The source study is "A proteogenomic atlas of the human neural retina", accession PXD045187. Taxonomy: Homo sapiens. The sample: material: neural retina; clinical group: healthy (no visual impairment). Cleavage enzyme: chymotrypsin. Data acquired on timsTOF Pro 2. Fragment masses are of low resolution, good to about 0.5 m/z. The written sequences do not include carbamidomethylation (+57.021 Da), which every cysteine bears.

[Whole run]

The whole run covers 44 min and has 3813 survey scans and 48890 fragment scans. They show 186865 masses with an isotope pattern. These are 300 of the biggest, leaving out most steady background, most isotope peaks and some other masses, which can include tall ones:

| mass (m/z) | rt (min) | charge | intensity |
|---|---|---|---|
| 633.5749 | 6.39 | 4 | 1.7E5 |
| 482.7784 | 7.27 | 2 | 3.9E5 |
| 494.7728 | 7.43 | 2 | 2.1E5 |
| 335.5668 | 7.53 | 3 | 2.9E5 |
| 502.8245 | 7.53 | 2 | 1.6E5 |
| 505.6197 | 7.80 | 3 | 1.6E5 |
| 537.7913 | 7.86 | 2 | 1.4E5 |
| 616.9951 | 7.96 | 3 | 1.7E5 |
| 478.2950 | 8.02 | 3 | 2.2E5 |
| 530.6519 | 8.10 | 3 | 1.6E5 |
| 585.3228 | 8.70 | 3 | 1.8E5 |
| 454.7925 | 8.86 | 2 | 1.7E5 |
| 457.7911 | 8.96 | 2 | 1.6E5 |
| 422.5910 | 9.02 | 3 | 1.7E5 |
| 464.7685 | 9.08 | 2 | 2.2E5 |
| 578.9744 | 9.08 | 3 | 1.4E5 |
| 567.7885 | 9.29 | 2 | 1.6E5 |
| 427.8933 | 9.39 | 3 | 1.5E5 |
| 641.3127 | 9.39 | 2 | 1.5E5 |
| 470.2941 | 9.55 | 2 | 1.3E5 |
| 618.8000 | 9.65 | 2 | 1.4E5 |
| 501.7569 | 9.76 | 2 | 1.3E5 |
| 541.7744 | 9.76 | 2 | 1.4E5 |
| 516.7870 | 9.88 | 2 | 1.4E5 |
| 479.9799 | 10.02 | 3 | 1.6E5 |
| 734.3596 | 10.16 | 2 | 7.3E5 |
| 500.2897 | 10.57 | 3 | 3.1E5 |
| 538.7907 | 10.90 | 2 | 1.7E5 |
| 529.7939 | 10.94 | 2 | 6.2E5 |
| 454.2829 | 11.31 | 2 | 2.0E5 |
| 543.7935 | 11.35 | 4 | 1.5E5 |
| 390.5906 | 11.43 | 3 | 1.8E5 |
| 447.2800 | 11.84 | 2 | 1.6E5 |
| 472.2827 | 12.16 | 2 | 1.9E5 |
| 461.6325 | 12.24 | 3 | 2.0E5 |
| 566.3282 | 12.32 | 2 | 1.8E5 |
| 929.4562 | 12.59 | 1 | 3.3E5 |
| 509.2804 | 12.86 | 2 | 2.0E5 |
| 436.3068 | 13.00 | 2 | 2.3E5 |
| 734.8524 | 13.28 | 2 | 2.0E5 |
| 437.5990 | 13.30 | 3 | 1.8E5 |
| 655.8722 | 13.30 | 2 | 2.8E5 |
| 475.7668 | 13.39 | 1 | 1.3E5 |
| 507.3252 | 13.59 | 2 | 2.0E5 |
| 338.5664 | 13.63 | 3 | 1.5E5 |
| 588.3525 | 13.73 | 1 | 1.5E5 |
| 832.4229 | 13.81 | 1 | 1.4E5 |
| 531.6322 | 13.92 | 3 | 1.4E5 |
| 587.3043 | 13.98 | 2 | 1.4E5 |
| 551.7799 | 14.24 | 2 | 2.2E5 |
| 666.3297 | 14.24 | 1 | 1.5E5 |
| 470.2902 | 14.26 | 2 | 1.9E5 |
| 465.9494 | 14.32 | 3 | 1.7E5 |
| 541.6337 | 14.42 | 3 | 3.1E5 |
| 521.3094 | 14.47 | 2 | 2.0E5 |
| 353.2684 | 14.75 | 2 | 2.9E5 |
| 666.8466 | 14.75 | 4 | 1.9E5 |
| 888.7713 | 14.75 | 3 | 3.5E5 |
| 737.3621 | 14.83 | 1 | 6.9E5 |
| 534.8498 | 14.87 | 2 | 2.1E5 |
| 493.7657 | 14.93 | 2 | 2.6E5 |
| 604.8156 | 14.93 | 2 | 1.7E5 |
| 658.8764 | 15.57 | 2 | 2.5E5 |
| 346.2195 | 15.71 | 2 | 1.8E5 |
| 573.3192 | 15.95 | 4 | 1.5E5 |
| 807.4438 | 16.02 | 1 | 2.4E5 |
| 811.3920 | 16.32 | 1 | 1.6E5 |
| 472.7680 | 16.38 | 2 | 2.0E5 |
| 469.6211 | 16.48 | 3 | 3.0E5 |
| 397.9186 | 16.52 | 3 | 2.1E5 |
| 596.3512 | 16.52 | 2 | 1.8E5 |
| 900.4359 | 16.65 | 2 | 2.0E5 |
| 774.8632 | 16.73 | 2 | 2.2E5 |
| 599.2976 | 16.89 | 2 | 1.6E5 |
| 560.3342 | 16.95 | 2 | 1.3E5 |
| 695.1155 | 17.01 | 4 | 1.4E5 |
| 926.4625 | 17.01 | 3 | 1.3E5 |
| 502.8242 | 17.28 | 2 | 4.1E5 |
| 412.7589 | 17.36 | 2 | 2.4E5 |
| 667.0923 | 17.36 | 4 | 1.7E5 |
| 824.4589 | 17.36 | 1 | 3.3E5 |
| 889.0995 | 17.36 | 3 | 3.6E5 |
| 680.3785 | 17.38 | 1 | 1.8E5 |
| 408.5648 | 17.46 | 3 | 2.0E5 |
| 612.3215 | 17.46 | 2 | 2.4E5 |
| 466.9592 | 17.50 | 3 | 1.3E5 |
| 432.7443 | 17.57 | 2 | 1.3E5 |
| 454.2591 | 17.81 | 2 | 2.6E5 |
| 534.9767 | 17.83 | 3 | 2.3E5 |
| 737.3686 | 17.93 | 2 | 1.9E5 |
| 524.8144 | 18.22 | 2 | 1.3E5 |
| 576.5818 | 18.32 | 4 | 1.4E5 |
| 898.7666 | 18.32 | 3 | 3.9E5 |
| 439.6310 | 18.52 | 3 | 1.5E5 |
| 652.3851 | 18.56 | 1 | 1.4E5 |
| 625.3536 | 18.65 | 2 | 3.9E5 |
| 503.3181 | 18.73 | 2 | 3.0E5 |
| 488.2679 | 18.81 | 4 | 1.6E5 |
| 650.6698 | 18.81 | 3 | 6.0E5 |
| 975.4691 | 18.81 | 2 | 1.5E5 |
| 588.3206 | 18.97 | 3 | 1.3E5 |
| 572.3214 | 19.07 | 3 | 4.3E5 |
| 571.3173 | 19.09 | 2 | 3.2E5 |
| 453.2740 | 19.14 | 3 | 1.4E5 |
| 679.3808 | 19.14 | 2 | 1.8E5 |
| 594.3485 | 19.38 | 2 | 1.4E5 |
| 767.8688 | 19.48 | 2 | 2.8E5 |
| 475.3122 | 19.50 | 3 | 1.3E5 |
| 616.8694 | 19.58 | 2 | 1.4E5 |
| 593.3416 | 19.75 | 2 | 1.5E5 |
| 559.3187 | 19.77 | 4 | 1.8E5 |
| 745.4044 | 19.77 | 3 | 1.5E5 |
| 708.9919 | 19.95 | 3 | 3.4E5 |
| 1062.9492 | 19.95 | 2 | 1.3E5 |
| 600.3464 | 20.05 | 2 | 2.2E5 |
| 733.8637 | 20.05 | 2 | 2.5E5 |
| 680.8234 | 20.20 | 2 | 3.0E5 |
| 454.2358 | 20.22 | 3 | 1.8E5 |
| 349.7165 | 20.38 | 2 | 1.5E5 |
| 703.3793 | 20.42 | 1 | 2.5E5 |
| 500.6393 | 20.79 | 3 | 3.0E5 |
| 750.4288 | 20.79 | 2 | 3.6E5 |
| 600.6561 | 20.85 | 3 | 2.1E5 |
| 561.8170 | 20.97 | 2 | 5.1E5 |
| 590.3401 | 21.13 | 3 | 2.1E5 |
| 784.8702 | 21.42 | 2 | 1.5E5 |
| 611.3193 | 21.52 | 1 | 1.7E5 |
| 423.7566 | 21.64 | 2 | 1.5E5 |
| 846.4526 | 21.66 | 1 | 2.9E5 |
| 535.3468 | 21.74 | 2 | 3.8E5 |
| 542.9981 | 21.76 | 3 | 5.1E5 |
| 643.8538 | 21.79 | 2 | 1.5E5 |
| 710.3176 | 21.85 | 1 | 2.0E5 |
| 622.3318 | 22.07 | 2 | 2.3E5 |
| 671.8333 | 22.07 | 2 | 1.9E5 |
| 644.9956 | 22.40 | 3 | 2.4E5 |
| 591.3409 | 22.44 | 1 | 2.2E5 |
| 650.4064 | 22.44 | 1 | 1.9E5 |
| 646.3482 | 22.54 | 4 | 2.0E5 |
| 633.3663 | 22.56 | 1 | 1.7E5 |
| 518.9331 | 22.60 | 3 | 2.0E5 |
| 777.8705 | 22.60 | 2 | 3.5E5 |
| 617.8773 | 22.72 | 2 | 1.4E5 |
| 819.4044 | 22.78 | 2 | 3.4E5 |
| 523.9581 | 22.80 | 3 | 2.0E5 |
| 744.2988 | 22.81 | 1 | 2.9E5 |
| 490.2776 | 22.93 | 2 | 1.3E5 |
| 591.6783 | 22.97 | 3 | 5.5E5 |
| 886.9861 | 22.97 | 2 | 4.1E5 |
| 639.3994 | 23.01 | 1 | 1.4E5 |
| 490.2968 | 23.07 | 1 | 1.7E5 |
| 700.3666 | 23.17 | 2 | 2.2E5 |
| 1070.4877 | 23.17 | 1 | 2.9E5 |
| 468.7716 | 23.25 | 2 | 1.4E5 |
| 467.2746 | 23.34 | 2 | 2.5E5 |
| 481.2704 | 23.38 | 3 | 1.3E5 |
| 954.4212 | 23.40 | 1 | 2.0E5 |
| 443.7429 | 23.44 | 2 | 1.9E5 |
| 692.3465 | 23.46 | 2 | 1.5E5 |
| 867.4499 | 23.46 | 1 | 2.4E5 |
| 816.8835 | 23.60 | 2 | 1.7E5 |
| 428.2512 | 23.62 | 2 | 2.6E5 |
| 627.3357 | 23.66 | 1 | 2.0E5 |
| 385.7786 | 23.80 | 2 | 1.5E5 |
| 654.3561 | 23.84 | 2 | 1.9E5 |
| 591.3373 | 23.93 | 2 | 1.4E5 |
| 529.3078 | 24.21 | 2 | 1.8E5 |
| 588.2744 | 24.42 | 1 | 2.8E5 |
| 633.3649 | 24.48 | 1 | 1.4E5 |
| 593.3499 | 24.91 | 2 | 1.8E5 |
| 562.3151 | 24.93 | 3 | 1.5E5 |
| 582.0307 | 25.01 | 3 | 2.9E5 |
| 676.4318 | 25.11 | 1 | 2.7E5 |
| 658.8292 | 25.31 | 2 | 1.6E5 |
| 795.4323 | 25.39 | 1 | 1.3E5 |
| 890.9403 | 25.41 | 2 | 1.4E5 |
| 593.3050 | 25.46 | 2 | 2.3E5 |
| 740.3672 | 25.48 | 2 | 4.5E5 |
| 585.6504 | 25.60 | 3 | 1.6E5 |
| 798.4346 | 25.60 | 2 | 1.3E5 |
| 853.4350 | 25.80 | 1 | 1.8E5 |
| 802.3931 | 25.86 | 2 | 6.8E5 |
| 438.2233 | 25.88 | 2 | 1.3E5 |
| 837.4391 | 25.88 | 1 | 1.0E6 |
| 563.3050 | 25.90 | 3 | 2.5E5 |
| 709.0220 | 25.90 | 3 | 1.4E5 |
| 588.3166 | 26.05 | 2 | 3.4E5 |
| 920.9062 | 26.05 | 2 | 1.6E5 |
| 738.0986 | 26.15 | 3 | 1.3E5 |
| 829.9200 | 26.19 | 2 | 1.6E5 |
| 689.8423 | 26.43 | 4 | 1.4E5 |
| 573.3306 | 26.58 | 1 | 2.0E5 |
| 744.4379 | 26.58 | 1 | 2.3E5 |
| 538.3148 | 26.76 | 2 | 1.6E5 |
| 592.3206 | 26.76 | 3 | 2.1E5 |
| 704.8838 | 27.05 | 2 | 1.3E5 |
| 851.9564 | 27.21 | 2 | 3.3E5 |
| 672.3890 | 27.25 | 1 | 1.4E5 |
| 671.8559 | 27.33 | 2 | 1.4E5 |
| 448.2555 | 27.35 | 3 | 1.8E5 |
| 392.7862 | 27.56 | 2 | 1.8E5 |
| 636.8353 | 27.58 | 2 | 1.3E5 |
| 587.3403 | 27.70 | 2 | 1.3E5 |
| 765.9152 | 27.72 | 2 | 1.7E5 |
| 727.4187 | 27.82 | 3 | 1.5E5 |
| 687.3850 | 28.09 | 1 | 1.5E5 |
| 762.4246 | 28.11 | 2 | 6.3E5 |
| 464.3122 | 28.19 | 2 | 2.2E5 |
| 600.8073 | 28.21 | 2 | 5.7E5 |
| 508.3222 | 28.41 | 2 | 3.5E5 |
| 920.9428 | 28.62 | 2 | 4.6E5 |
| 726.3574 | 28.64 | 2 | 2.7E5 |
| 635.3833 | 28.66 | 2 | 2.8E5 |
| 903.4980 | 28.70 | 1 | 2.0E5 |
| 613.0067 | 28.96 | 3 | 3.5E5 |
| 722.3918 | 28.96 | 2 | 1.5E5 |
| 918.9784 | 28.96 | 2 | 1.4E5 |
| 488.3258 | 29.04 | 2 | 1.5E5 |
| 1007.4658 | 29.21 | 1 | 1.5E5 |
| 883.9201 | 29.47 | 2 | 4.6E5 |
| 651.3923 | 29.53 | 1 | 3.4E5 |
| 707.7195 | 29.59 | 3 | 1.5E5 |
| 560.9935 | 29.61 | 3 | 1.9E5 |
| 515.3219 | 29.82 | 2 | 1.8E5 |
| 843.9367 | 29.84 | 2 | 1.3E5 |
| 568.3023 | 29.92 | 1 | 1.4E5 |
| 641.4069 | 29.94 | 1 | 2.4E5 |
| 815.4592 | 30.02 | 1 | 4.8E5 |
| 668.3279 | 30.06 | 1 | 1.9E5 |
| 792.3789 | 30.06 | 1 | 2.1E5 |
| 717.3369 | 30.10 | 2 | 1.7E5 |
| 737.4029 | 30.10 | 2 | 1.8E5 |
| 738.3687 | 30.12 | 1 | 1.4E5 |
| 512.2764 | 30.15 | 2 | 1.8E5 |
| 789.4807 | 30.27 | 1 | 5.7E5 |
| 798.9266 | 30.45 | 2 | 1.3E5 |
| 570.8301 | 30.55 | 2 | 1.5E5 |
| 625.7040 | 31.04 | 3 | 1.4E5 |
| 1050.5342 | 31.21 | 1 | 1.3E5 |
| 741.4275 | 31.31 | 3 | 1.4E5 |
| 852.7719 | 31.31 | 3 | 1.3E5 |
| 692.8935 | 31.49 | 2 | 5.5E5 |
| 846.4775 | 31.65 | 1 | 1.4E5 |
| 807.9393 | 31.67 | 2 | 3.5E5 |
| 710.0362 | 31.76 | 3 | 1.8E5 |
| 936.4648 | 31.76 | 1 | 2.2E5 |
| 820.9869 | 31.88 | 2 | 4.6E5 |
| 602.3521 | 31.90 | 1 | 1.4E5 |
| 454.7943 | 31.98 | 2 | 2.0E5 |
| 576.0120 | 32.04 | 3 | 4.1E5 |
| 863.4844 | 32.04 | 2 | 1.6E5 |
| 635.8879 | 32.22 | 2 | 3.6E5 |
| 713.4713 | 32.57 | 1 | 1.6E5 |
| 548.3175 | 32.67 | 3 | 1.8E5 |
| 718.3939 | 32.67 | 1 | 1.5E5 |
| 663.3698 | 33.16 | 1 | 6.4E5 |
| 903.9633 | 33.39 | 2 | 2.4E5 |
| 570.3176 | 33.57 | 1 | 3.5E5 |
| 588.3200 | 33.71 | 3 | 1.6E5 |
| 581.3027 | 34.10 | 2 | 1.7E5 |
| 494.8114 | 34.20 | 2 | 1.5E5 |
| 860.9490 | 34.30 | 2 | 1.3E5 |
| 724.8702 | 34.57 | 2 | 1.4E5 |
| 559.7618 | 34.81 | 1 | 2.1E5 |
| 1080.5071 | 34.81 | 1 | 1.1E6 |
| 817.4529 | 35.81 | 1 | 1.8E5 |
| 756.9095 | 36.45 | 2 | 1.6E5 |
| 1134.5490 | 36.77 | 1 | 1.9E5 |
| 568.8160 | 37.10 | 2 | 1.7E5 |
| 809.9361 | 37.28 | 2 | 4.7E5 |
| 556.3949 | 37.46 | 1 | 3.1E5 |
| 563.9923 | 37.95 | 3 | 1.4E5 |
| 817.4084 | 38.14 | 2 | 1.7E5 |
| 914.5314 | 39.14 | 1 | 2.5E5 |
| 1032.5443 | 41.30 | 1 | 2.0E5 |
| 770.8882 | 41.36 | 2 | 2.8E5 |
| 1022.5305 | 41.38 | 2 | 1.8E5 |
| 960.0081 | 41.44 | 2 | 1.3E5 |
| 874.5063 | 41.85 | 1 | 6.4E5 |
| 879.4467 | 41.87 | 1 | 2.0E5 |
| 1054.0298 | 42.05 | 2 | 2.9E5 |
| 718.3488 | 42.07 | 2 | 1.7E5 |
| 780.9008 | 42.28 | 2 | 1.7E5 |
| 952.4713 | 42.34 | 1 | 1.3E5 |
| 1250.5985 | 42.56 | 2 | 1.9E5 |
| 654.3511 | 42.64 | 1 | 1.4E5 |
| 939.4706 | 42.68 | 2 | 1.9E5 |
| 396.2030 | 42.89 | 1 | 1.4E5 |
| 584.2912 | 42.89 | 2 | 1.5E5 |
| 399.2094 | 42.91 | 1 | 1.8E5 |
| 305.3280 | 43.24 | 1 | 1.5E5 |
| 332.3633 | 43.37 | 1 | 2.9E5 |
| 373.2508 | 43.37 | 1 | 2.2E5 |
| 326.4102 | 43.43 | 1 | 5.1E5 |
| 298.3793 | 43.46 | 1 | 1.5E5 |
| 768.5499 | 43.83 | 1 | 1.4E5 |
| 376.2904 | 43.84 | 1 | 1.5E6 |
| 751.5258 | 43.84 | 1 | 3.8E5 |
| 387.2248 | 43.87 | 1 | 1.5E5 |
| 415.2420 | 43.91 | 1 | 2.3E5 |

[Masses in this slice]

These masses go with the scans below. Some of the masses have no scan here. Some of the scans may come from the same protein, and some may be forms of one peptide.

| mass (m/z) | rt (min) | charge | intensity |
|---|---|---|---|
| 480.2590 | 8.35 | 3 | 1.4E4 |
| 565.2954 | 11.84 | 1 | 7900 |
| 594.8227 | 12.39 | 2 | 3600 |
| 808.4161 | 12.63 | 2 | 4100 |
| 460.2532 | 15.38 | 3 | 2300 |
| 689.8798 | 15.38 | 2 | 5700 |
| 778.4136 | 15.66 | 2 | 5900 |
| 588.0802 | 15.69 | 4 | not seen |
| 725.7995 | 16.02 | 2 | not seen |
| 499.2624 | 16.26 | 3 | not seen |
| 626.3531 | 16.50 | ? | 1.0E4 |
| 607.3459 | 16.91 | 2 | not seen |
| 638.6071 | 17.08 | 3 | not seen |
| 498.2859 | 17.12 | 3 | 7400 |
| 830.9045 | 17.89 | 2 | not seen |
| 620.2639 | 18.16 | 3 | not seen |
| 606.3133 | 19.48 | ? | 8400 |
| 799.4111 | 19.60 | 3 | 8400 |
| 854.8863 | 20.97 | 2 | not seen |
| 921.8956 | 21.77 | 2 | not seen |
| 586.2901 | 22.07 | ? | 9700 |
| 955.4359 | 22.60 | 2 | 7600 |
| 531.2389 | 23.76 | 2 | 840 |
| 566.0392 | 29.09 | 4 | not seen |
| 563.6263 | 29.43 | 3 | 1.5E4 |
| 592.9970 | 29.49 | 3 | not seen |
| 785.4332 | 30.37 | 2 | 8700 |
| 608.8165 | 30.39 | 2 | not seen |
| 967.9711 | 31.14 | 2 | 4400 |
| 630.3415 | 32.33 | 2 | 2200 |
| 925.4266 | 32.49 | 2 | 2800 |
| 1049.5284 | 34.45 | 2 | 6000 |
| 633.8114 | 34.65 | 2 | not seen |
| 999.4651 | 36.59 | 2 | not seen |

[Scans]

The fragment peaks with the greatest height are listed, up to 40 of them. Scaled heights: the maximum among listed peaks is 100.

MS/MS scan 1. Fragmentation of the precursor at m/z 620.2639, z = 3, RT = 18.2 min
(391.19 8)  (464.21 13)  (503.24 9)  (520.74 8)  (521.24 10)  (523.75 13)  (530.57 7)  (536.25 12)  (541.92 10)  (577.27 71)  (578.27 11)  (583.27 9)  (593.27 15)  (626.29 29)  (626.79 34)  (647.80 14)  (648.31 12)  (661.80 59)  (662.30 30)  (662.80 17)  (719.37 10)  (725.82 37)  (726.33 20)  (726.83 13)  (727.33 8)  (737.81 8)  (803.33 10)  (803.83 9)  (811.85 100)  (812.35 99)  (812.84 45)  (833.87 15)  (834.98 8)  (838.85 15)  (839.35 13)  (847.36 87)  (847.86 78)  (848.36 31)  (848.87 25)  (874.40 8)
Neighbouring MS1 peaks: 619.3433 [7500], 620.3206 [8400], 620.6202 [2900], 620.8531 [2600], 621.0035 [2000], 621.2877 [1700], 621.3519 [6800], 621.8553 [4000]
Ions assigned:
y4-H2O	391.19
b8(2+)	520.74
b4	577.27
b4 iso1	578.27
y11(2+)	593.27
b10(2+)	626.29
b11(2+)	661.80
b12(2+)	725.82
b14(2+)	811.85
b15(2+)	847.36
Ranked matches:
- KM(+15.99)WDPHNDPNAQGDAF - very strong
Source protein: U1 small nuclear ribonucleoprotein 70 kDa (SNRNP70, P08621)

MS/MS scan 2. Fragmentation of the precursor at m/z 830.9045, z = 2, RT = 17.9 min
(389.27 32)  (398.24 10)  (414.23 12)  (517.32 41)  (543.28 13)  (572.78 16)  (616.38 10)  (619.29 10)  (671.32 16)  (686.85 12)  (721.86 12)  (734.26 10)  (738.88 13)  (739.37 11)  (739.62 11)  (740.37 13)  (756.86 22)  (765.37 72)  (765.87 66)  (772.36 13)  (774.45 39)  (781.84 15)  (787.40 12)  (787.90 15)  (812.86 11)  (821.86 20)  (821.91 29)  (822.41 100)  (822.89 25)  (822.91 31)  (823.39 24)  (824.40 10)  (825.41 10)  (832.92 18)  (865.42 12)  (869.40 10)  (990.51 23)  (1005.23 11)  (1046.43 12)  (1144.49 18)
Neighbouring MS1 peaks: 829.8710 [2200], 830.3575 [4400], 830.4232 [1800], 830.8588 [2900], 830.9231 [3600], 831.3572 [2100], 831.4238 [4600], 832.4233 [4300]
Ions assigned:
y3	389.27
b4	414.23
y4	517.32
y5	616.38
b6	671.32
y13(2+)	738.88
b14(2+)	765.37
b7	772.36
y7	774.45
y14(2+)	787.40
prec-H2O(2+)	821.91
b8-H2O	869.40
y9	990.51
b11	1144.49
Ranked matches:
- SPQTQETDSAVQKEL - very strong
Source protein: Disco-interacting protein 2 homolog B (DIP2B, Q9P265)

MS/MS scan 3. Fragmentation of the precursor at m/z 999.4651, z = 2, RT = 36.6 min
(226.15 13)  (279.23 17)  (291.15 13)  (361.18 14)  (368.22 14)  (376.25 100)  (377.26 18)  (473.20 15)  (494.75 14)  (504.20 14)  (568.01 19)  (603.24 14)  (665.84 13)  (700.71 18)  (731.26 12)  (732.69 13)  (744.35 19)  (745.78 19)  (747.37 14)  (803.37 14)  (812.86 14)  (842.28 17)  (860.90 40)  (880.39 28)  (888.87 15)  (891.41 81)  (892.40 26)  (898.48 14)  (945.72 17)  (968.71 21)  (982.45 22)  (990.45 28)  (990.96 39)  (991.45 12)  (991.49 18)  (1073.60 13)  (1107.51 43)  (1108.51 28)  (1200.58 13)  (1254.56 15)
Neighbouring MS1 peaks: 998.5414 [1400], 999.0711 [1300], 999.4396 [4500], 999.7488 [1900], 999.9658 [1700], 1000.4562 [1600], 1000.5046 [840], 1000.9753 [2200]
Ions assigned:
y2	279.23
b4	361.18
y3	376.25
y3 iso1	377.26
y4-NH3	473.20
b8	744.35
y7-H2O	747.37
b9	891.41
prec-H2O(2+)	990.96
y11	1107.51
y11 iso1	1108.51
y12	1254.56
Ranked matches:
- MTGAPTGQFPTGSSSTNPFL - strong
Source protein: Arf-GAP domain and FG repeat-containing protein 1 (AGFG1, P52594)

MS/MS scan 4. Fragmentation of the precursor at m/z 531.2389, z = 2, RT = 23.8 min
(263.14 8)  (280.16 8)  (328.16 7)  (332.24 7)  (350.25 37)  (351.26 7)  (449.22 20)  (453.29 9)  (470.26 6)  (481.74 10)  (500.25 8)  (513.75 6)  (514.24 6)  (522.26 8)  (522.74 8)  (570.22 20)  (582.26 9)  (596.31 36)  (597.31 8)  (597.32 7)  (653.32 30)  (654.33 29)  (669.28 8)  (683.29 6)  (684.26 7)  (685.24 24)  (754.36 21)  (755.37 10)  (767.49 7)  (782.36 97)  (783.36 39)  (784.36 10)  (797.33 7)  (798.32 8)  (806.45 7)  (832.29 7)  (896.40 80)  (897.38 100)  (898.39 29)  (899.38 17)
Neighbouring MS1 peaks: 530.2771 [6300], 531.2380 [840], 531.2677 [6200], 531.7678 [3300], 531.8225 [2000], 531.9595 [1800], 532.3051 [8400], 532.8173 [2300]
Ions assigned:
y2-NH3	263.14
y2	280.16
b3-H2O	332.24
b3	350.25
b3 iso1	351.26
y4-NH3	449.22
a4	453.29
y8(2+)	481.74
prec-H2O(2+)	522.26
b5	596.31
b5 iso1	597.31
b6	653.32
a7	754.36
b7	782.36
b7 iso1	783.36
y7-NH3	832.29
b8	896.40
Ranked matches:
- VLHMDGENF - very strong
Source protein: Fas apoptotic inhibitory molecule 1 (FAIM, Q9NVQ4)

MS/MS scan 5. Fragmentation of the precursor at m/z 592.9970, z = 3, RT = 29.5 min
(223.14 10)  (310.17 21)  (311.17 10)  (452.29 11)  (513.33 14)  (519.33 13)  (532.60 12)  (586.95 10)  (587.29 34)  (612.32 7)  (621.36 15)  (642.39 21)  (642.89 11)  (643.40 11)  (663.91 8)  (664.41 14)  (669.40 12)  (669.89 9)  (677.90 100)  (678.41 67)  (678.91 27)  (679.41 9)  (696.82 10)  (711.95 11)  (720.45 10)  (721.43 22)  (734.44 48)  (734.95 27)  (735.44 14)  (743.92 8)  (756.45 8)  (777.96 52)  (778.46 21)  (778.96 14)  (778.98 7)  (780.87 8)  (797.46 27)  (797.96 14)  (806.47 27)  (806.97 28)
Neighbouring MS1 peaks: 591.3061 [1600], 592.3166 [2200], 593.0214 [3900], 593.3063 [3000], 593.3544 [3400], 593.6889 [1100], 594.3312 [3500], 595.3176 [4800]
Ions assigned:
y2	223.14
y3	310.17
b11-H2O(2+) or b16(3+)	519.33
prec-H2O(3+)	587.29
b13(2+)	642.39
b14(2+)	677.90
b15(2+)	734.44
b16(2+)	777.96
b17-H2O(2+)	797.46
b17(2+)	806.47
Ranked matches:
- VGAAKTKATINIDAISGF - moderate
- ELKSAIKTQAGGLGISGF - very weak
Different peptides fit this precursor.
Source protein: Fas apoptotic inhibitory molecule 1 (FAIM, Q9NVQ4), if the peptide is right

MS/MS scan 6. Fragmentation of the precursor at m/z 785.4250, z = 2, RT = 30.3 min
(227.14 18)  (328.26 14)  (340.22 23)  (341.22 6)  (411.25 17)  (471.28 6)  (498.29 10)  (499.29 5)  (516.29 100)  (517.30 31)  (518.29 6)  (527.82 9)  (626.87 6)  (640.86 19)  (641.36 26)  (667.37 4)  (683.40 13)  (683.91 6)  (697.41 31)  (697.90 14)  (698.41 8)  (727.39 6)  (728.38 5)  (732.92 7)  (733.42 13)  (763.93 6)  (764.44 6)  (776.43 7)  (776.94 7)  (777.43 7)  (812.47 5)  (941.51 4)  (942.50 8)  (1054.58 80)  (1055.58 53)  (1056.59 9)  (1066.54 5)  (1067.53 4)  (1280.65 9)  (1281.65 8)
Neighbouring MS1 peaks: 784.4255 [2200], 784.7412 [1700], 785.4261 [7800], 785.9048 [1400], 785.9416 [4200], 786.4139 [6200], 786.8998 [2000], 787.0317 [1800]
Ions assigned:
b3	328.26
b8(2+)	471.28
y5-H2O	498.29
y5	516.29
y5 iso1	517.30
b9(2+)	527.82
b11(2+)	640.86
b12(2+)	697.41
b13(2+)	732.92
prec-H2O(2+)	776.43
b7	812.47
b8	941.51
b9	1054.58
b9 iso1	1055.58
b11	1280.65
b11 iso1	1281.65
Ranked matches:
- TLIVDNREIPEIAS - very strong
Source protein: Fas apoptotic inhibitory molecule 1 (FAIM, Q9NVQ4)

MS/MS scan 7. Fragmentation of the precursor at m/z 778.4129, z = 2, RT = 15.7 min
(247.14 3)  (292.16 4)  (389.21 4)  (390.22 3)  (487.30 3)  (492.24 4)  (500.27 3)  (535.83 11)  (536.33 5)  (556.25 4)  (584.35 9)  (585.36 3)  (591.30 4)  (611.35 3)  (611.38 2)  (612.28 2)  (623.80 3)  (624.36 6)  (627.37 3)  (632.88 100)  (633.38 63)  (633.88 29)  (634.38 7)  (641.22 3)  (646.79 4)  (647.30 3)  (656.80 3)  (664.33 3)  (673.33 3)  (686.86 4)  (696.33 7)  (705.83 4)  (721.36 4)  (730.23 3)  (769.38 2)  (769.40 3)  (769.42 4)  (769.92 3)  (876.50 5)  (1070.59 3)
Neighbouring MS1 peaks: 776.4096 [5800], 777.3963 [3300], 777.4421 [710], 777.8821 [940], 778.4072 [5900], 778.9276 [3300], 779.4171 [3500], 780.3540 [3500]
Ions assigned:
b3	292.16
b4	389.21
y9(2+)	487.30
y10(2+)	535.83
y11(2+)	584.35
y6	591.30
y12(2+)	632.88
prec-H2O(2+)	769.42
y10	1070.59
Ranked matches:
- PPPPPPREPFAPSLG - strong

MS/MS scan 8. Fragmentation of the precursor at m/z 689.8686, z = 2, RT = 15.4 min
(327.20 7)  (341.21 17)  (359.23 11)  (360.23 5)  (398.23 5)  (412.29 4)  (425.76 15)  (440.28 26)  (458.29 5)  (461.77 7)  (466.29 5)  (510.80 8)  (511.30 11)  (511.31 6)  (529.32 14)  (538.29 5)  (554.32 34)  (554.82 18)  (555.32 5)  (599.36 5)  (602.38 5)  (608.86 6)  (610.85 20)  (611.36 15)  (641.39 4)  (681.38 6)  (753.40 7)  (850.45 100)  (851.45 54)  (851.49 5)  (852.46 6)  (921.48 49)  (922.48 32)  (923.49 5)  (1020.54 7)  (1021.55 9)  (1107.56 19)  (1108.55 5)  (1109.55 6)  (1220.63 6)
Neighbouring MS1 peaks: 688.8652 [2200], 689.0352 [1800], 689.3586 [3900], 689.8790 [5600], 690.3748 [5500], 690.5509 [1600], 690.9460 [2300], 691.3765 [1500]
Ions assigned:
b4-H2O	341.21
b4	359.23
y7(2+)	425.76
b5-H2O	440.28
b5	458.29
y9(2+)	510.80
b6-H2O	511.30
b6	529.32
y4	538.29
y10(2+)	554.32
b12(2+)	599.36
y11(2+)	610.85
y6	753.40
y7	850.45
y7 iso1	851.45
y8	921.48
y8 iso1	922.48
y9	1020.54
y10	1107.56
y10 iso1	1108.55
y11	1220.63
Ranked matches:
- SALSVAPSKAREY - strong

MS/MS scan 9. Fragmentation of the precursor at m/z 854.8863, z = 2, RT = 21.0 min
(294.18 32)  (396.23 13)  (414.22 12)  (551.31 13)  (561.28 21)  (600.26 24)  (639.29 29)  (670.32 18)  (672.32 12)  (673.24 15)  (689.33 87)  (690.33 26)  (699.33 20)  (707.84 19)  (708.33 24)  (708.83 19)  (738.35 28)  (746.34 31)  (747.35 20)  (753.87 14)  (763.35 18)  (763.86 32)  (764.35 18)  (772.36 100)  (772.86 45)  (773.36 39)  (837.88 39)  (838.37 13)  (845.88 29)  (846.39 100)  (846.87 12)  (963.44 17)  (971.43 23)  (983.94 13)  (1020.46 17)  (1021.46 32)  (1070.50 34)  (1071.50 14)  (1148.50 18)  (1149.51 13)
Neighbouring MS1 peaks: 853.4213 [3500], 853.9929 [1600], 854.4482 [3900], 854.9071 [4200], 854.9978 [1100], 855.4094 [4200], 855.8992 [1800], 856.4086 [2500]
Ions assigned:
y2	294.18
b4-H2O	414.22
b5	561.28
y5	639.29
b6-NH3	672.32
b6	689.33
b6 iso1	690.33
b13(2+)	708.33
y6	738.35
b7	746.34
y13(2+)	753.87
b14(2+)	772.36
prec-H2O(2+)	845.88
y8	963.44
b9	971.43
y9	1020.46
b10	1070.50
b10 iso1	1071.50
y10	1148.50
y10 iso1	1149.51
Ranked matches:
- DSKTEQGPQVDETQF - very strong
Source protein: Aldehyde dehydrogenase, mitochondrial (ALDH2, P05091)

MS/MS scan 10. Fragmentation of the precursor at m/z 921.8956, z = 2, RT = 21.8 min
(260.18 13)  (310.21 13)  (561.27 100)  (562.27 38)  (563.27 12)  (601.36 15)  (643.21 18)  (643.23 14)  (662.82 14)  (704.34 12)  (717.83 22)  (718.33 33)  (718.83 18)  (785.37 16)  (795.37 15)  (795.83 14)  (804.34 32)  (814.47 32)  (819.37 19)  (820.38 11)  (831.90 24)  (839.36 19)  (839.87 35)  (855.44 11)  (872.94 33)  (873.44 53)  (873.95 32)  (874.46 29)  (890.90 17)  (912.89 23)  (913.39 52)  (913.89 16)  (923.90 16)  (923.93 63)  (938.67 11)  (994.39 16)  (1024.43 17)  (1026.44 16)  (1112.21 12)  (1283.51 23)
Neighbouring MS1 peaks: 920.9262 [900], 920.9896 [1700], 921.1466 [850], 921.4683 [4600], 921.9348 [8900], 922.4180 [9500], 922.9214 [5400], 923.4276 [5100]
Relative to scan 1, this peptide measures about 15.99 Da lighter. Moved by the same mass, divided by the ion's charge: that scan's b4 to 561.27, b12(2+) to 717.83, b15(2+) to 839.36.
Ions assigned:
b2	260.18
b4	561.27
b4 iso1	562.27
y7-H2O	704.34
b12(2+)	717.83
b6	795.37
y8	819.37
y8 iso1	820.38
b15(2+)	839.36
prec-H2O(2+)	913.39
b8	1024.43
Ranked matches:
- KMWDPHNDPNAQGDAF - strong
Source protein: U1 small nuclear ribonucleoprotein 70 kDa (SNRNP70, P08621)

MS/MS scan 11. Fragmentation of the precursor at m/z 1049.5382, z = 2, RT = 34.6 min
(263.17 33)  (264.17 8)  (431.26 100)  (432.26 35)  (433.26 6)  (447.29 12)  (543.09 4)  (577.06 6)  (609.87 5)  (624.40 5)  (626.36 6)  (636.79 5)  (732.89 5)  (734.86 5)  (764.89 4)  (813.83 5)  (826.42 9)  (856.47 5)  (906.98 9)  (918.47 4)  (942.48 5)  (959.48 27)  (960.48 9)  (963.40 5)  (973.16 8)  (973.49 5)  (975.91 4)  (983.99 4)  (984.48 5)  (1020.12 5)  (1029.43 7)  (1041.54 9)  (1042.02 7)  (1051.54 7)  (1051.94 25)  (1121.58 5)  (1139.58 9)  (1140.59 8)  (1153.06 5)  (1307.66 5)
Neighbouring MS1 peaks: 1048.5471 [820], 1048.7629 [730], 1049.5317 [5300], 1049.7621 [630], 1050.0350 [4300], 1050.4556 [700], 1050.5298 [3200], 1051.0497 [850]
Ions assigned:
y2	263.17
y4	431.26
y4 iso1	432.26
b7	624.40
y10-NH3	942.48
y10	959.48
y10 iso1	960.48
b12-H2O	1121.58
b12	1139.58
b14	1307.66
Ranked matches:
- GTVPVVASAQTQPASSSVPAPF - weak
Source protein: Arf-GAP domain and FG repeat-containing protein 1 (AGFG1, P52594), if the peptide is right

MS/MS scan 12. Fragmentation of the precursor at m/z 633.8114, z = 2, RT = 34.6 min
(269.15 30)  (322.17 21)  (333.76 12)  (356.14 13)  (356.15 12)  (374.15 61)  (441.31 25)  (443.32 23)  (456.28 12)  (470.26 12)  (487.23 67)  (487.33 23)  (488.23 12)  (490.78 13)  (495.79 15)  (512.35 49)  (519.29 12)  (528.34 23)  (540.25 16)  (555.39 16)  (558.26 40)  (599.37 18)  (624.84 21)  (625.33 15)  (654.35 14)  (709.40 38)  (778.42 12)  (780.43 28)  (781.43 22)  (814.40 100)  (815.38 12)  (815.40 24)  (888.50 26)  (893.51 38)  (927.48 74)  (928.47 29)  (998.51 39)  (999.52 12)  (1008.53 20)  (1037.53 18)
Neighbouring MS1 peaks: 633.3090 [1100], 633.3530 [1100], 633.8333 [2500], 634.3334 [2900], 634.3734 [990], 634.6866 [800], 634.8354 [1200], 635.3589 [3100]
Ions assigned:
y2	269.15
y3-H2O	322.17
b3-H2O	356.14
b3	374.15
b4	487.23
b5-H2O	540.25
b5	558.26
prec-H2O(2+)	624.84
y6	709.40
y7	780.43
b7	814.40
b7 iso1	815.38
y8	893.51
b8	927.48
b8 iso1	928.47
b9	998.51
b9 iso1	999.52
y9	1008.53
Ranked matches:
- (+42.01)-SEDLAKQLASY - very strong
Source protein: Survival of motor neuron-related-splicing factor 30 (SMNDC1, O75940)

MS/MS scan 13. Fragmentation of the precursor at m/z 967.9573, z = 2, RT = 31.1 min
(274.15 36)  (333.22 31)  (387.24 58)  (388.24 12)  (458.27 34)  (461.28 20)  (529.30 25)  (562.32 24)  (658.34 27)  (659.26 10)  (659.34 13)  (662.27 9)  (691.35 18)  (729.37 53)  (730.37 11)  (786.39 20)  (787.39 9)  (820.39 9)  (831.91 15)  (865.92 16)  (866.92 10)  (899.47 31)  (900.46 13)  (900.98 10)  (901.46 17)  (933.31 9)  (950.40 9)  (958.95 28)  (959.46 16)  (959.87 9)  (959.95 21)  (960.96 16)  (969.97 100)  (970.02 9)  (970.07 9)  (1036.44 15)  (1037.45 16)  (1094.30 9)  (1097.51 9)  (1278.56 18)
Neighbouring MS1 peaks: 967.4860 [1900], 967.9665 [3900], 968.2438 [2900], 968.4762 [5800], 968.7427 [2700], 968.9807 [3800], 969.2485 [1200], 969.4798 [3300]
Ions assigned:
b2	274.15
y2	333.22
b3	387.24
b3 iso1	388.24
b4	458.27
y3	461.28
b5	529.30
y4	562.32
b6	658.34
b6 iso1	659.26
y5	691.35
b7	729.37
b7 iso1	730.37
b8	786.39
b8 iso1	787.39
y6	820.39
b16(2+)	865.92
b9	899.47
b9 iso1	900.46
prec-H2O(2+)	958.95
y8	1036.44
b11-H2O	1097.51
Ranked matches:
- CLIAAEAGLSEEETQKW - very strong
Source protein: Homeodomain-only protein (HOPX, Q9BPY8)

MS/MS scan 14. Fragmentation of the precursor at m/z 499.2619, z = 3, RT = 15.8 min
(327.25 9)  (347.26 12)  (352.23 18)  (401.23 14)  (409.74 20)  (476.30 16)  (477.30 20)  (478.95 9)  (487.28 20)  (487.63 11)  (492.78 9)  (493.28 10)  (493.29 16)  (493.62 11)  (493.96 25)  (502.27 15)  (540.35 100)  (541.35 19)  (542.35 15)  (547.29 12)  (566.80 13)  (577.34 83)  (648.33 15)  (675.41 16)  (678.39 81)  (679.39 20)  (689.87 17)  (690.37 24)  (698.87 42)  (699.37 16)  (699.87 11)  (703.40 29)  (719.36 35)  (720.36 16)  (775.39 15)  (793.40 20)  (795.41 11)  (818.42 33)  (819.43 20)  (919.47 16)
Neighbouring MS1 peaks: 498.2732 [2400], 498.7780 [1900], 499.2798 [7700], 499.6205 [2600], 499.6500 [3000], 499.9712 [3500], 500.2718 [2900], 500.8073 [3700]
Ions assigned:
b3	327.25
y3	347.26
b6(2+)	352.23
b7(2+)	409.74
y4	476.30
y8(2+)	478.95
prec-H2O(3+)	493.29
b5	540.35
b5 iso1	541.35
y5	577.34
y6	678.39
y6 iso1	679.39
y12(2+)	698.87
b6	703.40
y7	793.40
b7	818.42
b7 iso1	819.43
b8	919.47
Ranked matches:
- VARVNYDTTESKL - very strong
Source protein: U1 small nuclear ribonucleoprotein 70 kDa (SNRNP70, P08621)

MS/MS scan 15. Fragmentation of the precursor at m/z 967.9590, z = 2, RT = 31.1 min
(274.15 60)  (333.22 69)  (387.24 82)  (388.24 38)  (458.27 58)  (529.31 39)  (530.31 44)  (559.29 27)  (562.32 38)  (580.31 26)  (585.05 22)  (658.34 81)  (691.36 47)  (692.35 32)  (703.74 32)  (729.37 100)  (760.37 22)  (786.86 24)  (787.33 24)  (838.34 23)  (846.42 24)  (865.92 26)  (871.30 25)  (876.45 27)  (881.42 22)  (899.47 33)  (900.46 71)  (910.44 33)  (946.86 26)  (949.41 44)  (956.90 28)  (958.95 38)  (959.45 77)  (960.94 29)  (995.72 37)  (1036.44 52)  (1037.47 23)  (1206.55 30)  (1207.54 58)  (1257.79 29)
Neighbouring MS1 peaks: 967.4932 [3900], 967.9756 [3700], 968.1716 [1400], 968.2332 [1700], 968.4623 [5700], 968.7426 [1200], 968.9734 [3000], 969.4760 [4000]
Same precursor as scan 13 and at about the same time. Recurring here: scan 13's b6, b7, b9, b16(2+), y2, y4, y5 and y8.
Ions assigned:
b2	274.15
y2	333.22
b3	387.24
b4	458.27
b5	529.31
y4	562.32
b6	658.34
y5	691.36
y12(2+)	703.74
b7	729.37
b16(2+)	865.92
b9-H2O	881.42
b9	899.47
y7	949.41
prec-H2O(2+)	959.45
y8	1036.44
y8 iso1	1037.47
y10	1206.55
Ranked matches:
- CLIAAEAGLSEEETQKW - very strong
Source protein: Homeodomain-only protein (HOPX, Q9BPY8)

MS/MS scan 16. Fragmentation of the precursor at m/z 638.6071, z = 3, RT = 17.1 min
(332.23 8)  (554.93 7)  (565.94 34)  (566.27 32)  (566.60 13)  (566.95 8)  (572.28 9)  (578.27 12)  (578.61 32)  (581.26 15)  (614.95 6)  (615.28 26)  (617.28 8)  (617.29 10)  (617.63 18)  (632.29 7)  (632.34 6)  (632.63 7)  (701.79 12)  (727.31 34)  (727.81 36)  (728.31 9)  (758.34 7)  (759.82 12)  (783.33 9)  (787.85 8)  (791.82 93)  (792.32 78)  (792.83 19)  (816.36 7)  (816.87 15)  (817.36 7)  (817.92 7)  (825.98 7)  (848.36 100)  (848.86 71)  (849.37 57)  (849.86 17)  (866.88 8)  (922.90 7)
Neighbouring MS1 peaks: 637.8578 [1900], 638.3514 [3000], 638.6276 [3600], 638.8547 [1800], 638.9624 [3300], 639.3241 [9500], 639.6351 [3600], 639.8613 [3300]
Ions assigned:
b3	332.23
y13(3+)	565.94
y9-H2O(2+) or b14-H2O(3+)	572.28
b14(3+)	578.61
y9(2+)	581.26
y14(3+)	615.28
prec-H2O(3+)	632.63
y11(2+)	727.31
b12(2+)	787.85
y12(2+)	791.82
y13(2+)	848.36
b14(2+)	866.88
Ranked matches:
- AFIEYEHERDM(+15.99)HSAY - strong
Source protein: U1 small nuclear ribonucleoprotein 70 kDa (SNRNP70, P08621)

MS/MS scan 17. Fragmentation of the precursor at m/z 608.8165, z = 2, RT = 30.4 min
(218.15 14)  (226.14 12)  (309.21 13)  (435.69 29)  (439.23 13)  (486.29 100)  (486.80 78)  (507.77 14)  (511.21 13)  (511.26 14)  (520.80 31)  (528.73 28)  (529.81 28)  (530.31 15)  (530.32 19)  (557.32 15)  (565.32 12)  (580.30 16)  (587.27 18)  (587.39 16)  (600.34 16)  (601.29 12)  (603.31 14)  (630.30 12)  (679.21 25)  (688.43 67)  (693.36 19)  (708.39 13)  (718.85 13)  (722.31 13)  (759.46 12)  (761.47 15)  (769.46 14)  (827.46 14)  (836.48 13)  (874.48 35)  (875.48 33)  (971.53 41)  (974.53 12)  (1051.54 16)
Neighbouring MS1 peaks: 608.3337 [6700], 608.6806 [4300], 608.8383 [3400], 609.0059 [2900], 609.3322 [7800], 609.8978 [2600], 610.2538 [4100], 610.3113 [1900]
Ions assigned:
a3	218.15
y8(2+)	486.29
b6-H2O	511.26
y9-H2O(2+)	520.80
y10(2+)	565.32
y4	587.27
b7	630.30
y5	688.43
y6	759.46
y7	874.48
y8	971.53
Ranked matches:
- SASPDATIRIW - very strong
Source protein: Pre-mRNA-processing factor 19 (PRPF19, Q9UMS4)

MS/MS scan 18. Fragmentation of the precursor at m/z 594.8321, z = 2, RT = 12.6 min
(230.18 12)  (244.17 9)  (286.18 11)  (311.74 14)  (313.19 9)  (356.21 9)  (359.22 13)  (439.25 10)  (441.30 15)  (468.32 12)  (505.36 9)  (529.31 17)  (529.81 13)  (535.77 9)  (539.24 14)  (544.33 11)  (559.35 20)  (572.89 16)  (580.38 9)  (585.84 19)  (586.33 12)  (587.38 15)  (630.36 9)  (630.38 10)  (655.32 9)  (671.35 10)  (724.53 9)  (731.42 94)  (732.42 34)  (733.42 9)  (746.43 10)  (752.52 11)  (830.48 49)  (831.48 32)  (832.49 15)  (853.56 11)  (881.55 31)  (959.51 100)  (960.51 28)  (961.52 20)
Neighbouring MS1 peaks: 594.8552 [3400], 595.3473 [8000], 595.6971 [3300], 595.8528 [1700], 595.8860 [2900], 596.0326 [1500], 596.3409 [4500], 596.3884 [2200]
Ions assigned:
b2	230.18
b3	359.22
b4-NH3	441.30
y10(2+)	544.33
y5 or b5	559.35
prec-H2O(2+)	585.84
y6 or b6	630.36
y7	731.42
y7 iso1	732.42
y8	830.48
y8 iso1	831.48
y9	959.51
y9 iso1	960.51
Ranked matches:
- TKEVTAAREAL - very strong
Source protein: Pre-mRNA-processing factor 19 (PRPF19, Q9UMS4)

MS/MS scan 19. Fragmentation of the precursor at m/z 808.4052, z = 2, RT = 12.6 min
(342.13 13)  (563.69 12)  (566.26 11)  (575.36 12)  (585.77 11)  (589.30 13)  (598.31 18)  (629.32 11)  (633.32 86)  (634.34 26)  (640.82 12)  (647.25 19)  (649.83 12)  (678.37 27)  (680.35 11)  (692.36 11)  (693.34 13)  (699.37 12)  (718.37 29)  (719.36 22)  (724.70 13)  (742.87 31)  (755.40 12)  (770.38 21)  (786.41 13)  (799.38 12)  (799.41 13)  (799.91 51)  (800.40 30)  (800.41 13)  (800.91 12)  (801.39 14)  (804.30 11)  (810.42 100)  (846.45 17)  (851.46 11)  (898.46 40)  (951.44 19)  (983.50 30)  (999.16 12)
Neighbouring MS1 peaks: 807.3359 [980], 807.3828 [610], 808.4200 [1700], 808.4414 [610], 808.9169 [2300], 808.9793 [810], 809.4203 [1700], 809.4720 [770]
Ions assigned:
a5	575.36
y6	633.32
y6 iso1	634.34
b6	718.37
b13(2+)	742.87
y7	770.38
prec-H2O(2+)	799.41
b7	846.45
y8	898.46
b8	983.50
Ranked matches:
- NFNKVDKHPDSTTL - strong
Source protein: Homeodomain-only protein (HOPX, Q9BPY8)

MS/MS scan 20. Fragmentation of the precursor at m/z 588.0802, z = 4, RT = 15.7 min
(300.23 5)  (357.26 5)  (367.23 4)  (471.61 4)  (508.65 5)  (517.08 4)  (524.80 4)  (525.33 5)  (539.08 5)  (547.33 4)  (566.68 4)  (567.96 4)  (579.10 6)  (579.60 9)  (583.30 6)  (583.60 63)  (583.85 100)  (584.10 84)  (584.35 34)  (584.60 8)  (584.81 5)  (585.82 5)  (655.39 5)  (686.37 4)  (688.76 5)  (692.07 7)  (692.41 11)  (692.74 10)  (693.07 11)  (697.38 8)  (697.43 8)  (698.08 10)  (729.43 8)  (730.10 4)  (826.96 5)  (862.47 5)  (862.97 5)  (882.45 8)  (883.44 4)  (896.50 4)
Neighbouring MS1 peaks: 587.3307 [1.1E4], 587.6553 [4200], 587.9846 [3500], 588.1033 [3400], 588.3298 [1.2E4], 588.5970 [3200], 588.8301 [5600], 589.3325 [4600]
Ions assigned: -
Ranked matches: no reliable match

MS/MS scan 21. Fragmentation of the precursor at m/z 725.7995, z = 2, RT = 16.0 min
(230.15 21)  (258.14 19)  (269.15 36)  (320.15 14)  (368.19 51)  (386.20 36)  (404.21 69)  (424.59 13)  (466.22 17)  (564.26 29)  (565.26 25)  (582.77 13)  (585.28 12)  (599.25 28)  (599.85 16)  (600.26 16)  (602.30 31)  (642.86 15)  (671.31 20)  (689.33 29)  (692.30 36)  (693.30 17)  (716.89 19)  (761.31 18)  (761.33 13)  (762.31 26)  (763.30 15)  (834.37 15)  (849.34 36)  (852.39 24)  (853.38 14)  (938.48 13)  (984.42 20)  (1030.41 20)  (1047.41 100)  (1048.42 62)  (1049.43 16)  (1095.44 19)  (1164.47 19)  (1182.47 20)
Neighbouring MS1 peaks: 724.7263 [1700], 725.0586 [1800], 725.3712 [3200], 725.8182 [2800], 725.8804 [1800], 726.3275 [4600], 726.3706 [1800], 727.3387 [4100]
Ions assigned:
b3-H2O	258.14
y2	269.15
b4-H2O	386.20
b4	404.21
y4-H2O	466.22
b6-NH3	585.28
y5	599.25
b6	602.30
b7-H2O	671.31
b7	689.33
prec-H2O(2+)	716.89
y6	762.31
y6 iso1	763.30
b8-H2O	834.37
y7	849.34
b8	852.39
b8 iso1	853.38
y9-NH3	1030.41
y9	1047.41
y9 iso1	1048.42
b10	1095.44
b11-H2O	1164.47
b11	1182.47
Ranked matches:
- SSTQPTSYDQSSY - very strong
Source protein: RNA-binding protein EWS (EWSR1, Q01844)

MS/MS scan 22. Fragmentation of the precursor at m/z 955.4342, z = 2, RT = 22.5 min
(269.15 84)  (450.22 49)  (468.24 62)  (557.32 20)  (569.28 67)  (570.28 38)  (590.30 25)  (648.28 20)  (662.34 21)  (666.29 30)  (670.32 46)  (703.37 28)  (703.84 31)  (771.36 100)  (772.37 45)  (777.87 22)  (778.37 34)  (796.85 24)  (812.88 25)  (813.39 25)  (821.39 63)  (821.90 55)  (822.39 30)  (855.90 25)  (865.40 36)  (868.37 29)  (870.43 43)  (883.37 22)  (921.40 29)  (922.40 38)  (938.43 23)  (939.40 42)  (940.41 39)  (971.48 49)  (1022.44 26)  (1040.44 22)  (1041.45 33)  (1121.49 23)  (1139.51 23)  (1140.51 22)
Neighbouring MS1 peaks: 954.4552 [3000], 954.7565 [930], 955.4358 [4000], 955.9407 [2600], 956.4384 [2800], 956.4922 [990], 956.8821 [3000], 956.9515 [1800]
Ions assigned:
y2	269.15
b5	450.22
y4	468.24
y5	569.28
b7-H2O	648.28
b7	666.29
y6	670.32
y7	771.36
y7 iso1	772.37
b9	868.37
y8	870.43
b10-H2O	921.40
b10	939.40
y9	971.48
b11-H2O	1022.44
b11	1040.44
b12-H2O	1121.49
b12	1139.51
Ranked matches:
- GTGAYDTTTATVTTTQASY - very strong
Source protein: RNA-binding protein EWS (EWSR1, Q01844)

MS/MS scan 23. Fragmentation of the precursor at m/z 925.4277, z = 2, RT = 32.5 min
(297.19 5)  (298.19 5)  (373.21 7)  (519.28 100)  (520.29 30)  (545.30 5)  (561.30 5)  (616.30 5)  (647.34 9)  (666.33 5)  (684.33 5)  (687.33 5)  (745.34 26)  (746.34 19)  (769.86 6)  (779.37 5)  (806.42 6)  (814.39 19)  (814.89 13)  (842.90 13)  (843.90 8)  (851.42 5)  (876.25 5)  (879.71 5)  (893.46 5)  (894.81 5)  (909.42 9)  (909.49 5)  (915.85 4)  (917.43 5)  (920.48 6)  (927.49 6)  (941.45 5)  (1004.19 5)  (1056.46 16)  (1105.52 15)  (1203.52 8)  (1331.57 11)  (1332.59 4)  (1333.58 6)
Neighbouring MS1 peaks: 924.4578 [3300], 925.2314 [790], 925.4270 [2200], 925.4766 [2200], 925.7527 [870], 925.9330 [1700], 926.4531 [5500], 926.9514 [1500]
Ions assigned:
y5	519.28
y5 iso1	520.29
b5	616.30
y6	647.34
b11(2+)	666.33
b6	745.34
a7	814.39
b15(2+)	842.90
y8	909.42
b8	941.45
b9	1056.46
y10	1105.52
b10	1203.52
b11	1331.57
b11 iso1	1332.59
Ranked matches:
- ECRGLEPVDFQPQAGF - very strong
Source protein: CXXC motif containing zinc binding protein (CZIB, Q9NWV4)

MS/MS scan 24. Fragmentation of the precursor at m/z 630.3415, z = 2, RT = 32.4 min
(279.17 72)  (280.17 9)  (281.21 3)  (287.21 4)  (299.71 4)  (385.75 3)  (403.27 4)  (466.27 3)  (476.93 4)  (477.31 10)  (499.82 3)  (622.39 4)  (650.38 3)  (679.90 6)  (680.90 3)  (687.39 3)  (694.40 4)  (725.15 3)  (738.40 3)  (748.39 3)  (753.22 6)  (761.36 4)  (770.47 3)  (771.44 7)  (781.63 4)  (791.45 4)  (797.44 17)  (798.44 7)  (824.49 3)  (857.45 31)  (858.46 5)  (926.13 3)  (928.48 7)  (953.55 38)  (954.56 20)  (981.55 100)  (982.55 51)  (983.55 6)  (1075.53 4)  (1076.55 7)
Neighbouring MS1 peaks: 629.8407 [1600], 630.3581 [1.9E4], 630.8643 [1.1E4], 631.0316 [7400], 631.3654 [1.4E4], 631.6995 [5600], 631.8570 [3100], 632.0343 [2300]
Ions assigned:
y2	279.17
b4	403.27
b7	771.44
y7	857.45
y7 iso1	858.46
y8	928.48
a9	953.55
b9	981.55
b9 iso1	982.55
y9	1075.53
Ranked matches:
- ALFAPRDPIPY - very strong
Source protein: U1 small nuclear ribonucleoprotein 70 kDa (SNRNP70, P08621)

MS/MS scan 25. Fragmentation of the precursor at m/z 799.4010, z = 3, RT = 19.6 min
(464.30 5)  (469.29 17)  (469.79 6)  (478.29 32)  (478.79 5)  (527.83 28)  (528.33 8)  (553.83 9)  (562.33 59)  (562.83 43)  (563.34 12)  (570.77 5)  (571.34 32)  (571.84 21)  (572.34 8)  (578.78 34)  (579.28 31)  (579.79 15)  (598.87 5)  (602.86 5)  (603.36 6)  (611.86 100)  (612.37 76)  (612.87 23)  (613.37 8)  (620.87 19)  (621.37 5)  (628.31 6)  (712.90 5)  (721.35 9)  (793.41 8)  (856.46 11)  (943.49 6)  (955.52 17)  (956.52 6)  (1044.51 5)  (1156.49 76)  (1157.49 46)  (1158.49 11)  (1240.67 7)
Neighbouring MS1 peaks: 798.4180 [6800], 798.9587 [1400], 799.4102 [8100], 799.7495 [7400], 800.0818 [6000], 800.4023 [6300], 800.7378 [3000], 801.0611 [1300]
Ions assigned:
b11-H2O(2+)	469.29
b11(2+)	478.29
b12(2+)	527.83
b13-H2O(2+)	562.33
b13(2+)	571.34
y11(2+)	578.78
b14-H2O(2+)	611.86
b14(2+)	620.87
y12(2+)	628.31
y14(2+)	721.35
prec-H2O(3+)	793.41
b10	856.46
b11	955.52
b11 iso1	956.52
b23(2+)	1044.51
y11	1156.49
y11 iso1	1157.49
b14	1240.67
Ranked matches:
- GTTGKAPVGSVVSVPSQSSASSDKY - strong
Source protein: Arf-GAP domain and FG repeat-containing protein 1 (AGFG1, P52594)

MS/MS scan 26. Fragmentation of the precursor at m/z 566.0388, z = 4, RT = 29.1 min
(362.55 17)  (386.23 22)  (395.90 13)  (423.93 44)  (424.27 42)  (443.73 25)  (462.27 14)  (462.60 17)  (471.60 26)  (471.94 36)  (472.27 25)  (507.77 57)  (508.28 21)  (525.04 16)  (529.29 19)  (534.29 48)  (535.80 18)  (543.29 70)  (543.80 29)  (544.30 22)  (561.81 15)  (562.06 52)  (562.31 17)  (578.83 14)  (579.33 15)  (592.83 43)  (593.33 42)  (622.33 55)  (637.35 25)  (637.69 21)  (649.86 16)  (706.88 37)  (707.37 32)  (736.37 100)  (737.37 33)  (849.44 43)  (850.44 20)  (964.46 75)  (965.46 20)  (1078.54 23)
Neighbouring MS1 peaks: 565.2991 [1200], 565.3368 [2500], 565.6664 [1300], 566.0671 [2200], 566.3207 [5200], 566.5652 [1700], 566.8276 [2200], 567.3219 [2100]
Ions assigned:
b9(3+)	362.55
b3-H2O	424.27
b7(2+)	443.73
b12(3+)	471.94
b8(2+)	507.77
y3	508.28
b9-H2O(2+)	534.29
b9(2+)	543.29
prec-H2O(4+)	561.81
b10(2+)	592.83
y4	622.33
b16(3+)	637.35
b12(2+)	706.88
y5	736.37
y5 iso1	737.37
y6	849.44
y6 iso1	850.44
y7	964.46
y7 iso1	965.46
Ranked matches:
- RREEDAEKAVIDLNNRWF - very strong
Source protein: Splicing factor U2AF 35 kDa subunit (U2AF1, Q01081)

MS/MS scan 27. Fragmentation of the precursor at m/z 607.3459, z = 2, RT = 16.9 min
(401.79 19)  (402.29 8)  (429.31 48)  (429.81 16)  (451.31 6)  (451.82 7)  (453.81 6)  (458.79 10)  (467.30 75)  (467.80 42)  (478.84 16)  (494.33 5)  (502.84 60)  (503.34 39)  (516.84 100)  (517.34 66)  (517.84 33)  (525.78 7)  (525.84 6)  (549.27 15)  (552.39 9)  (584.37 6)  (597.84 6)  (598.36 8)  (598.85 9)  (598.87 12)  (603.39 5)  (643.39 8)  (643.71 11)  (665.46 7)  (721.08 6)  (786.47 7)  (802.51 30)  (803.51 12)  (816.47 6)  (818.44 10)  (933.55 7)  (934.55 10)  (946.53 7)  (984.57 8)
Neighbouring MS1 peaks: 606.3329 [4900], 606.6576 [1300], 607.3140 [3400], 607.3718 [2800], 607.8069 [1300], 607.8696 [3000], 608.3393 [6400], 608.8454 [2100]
Ions assigned:
b7(2+)	401.79
b8(2+)	467.30
b9(2+)	516.84
y4	549.27
b5	552.39
prec-H2O(2+)	598.36
b6	665.46
b7	802.51
b7 iso1	803.51
y6	818.44
b8	933.55
y7	946.53
Ranked matches:
- GPIKRIHMVY - very strong
Source protein: U1 small nuclear ribonucleoprotein 70 kDa (SNRNP70, P08621)

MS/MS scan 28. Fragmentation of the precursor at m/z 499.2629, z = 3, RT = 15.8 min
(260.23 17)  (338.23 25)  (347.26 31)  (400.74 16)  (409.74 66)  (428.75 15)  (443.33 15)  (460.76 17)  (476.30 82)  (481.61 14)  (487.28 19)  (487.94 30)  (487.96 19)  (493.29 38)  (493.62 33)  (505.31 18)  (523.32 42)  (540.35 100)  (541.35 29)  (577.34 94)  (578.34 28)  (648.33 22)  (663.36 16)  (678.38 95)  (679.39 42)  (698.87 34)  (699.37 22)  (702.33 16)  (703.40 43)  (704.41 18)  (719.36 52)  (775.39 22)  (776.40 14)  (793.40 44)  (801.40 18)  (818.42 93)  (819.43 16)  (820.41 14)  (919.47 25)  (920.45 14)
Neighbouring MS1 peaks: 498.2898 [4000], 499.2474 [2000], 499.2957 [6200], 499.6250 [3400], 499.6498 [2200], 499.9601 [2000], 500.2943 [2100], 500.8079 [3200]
The same precursor as scan 14 and at about the same time. Shared peaks include that scan's b7(2+), b8, y3, y4, y5, y6, y7 and y12(2+).
Ions assigned:
y2	260.23
y3	347.26
b7-H2O(2+)	400.74
b7(2+)	409.74
y4	476.30
prec-H2O(3+)	493.29
b5-NH3	523.32
b5	540.35
b5 iso1	541.35
y5	577.34
y5 iso1	578.34
y11(2+)	663.36
y6	678.38
y6 iso1	679.39
y12(2+)	698.87
b6	703.40
b6 iso1	704.41
y7-H2O	775.39
y7-H2O iso1	776.40
y7	793.40
b7-NH3	801.40
b7	818.42
b7 iso1	819.43
b8	919.47
b8 iso1	920.45
Ranked matches:
- VARVNYDTTESKL - very strong
Source protein: U1 small nuclear ribonucleoprotein 70 kDa (SNRNP70, P08621)

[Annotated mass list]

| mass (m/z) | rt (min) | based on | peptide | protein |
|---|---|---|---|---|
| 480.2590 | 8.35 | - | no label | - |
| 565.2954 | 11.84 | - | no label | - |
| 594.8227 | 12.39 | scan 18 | TKEVTAAREAL | PRPF19 |
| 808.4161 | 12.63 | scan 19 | NFNKVDKHPDSTTL | HOPX |
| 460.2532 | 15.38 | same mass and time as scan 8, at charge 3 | SALSVAPSKAREY | - |
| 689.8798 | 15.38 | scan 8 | SALSVAPSKAREY | - |
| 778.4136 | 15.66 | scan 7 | PPPPPPREPFAPSLG | - |
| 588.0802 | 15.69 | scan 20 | no label | - |
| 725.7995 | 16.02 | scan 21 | SSTQPTSYDQSSY | EWSR1 |
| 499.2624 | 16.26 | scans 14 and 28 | VARVNYDTTESKL | SNRNP70 |
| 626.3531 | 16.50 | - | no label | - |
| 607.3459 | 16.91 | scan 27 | GPIKRIHMVY | SNRNP70 |
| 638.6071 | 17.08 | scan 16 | AFIEYEHERDM(+15.99)HSAY | SNRNP70 |
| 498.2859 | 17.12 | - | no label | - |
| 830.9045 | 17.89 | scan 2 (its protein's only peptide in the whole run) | SPQTQETDSAVQKEL | DIP2B (rests on one peptide) |
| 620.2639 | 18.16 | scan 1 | KM(+15.99)WDPHNDPNAQGDAF | SNRNP70 |
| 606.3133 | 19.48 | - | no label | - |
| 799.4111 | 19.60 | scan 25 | GTTGKAPVGSVVSVPSQSSASSDKY | AGFG1 |
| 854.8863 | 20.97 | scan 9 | DSKTEQGPQVDETQF | ALDH2 |
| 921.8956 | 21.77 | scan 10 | KMWDPHNDPNAQGDAF | SNRNP70 |
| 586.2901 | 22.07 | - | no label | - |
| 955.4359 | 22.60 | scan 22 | GTGAYDTTTATVTTTQASY | EWSR1 |
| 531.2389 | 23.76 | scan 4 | VLHMDGENF | FAIM |
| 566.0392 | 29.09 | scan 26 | RREEDAEKAVIDLNNRWF | U2AF1 |
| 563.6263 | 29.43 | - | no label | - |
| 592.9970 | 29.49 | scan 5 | VGAAKTKATINIDAISGF (uncertain) | FAIM, if the peptide is right |
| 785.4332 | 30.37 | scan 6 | TLIVDNREIPEIAS | FAIM |
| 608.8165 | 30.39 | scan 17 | SASPDATIRIW | PRPF19 |
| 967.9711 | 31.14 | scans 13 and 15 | CLIAAEAGLSEEETQKW | HOPX |
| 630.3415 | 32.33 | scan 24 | ALFAPRDPIPY | SNRNP70 |
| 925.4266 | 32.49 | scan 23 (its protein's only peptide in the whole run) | ECRGLEPVDFQPQAGF | CZIB (rests on one peptide) |
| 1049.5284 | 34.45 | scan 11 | GTVPVVASAQTQPASSSVPAPF (uncertain) | AGFG1, if the peptide is right |
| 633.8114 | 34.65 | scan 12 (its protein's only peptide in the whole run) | (+42.01)-SEDLAKQLASY | SMNDC1 (rests on one peptide) |
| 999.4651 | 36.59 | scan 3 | MTGAPTGQFPTGSSSTNPFL | AGFG1 |

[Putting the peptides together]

- Scans 1, 10, 14, 16, 24, 27 and 28: 5 peptides of U1 small nuclear ribonucleoprotein 70 kDa (SNRNP70, P08621). These scans cover residues 11-21, 87-102, 107-119, 127-136 and 147-161 of its 437 residues.
- Scans 3 and 25: 2 peptides of Arf-GAP domain and FG repeat-containing protein 1 (AGFG1, P52594). These scans cover residues 350-374 and 543-562 of its 562 residues. Scan 11 may belong here too.
- Scans 4 and 6: 2 peptides of Fas apoptotic inhibitory molecule 1 (FAIM, Q9NVQ4). These scans cover residues 101-109 and 166-179 of its 179 residues. Scan 5 may belong here too.
- Scans 13, 15 and 19: 2 peptides of Homeodomain-only protein (HOPX, Q9BPY8). These scans cover residues 20-50 of its 73 residues.
- Scans 17 and 18: 2 peptides of Pre-mRNA-processing factor 19 (PRPF19, Q9UMS4). These scans cover residues 121-131 and 281-291 of its 504 residues.
- Scans 21 and 22: 2 peptides of RNA-binding protein EWS (EWSR1, Q01844). These scans cover residues 94-112 and 196-208 of its 656 residues.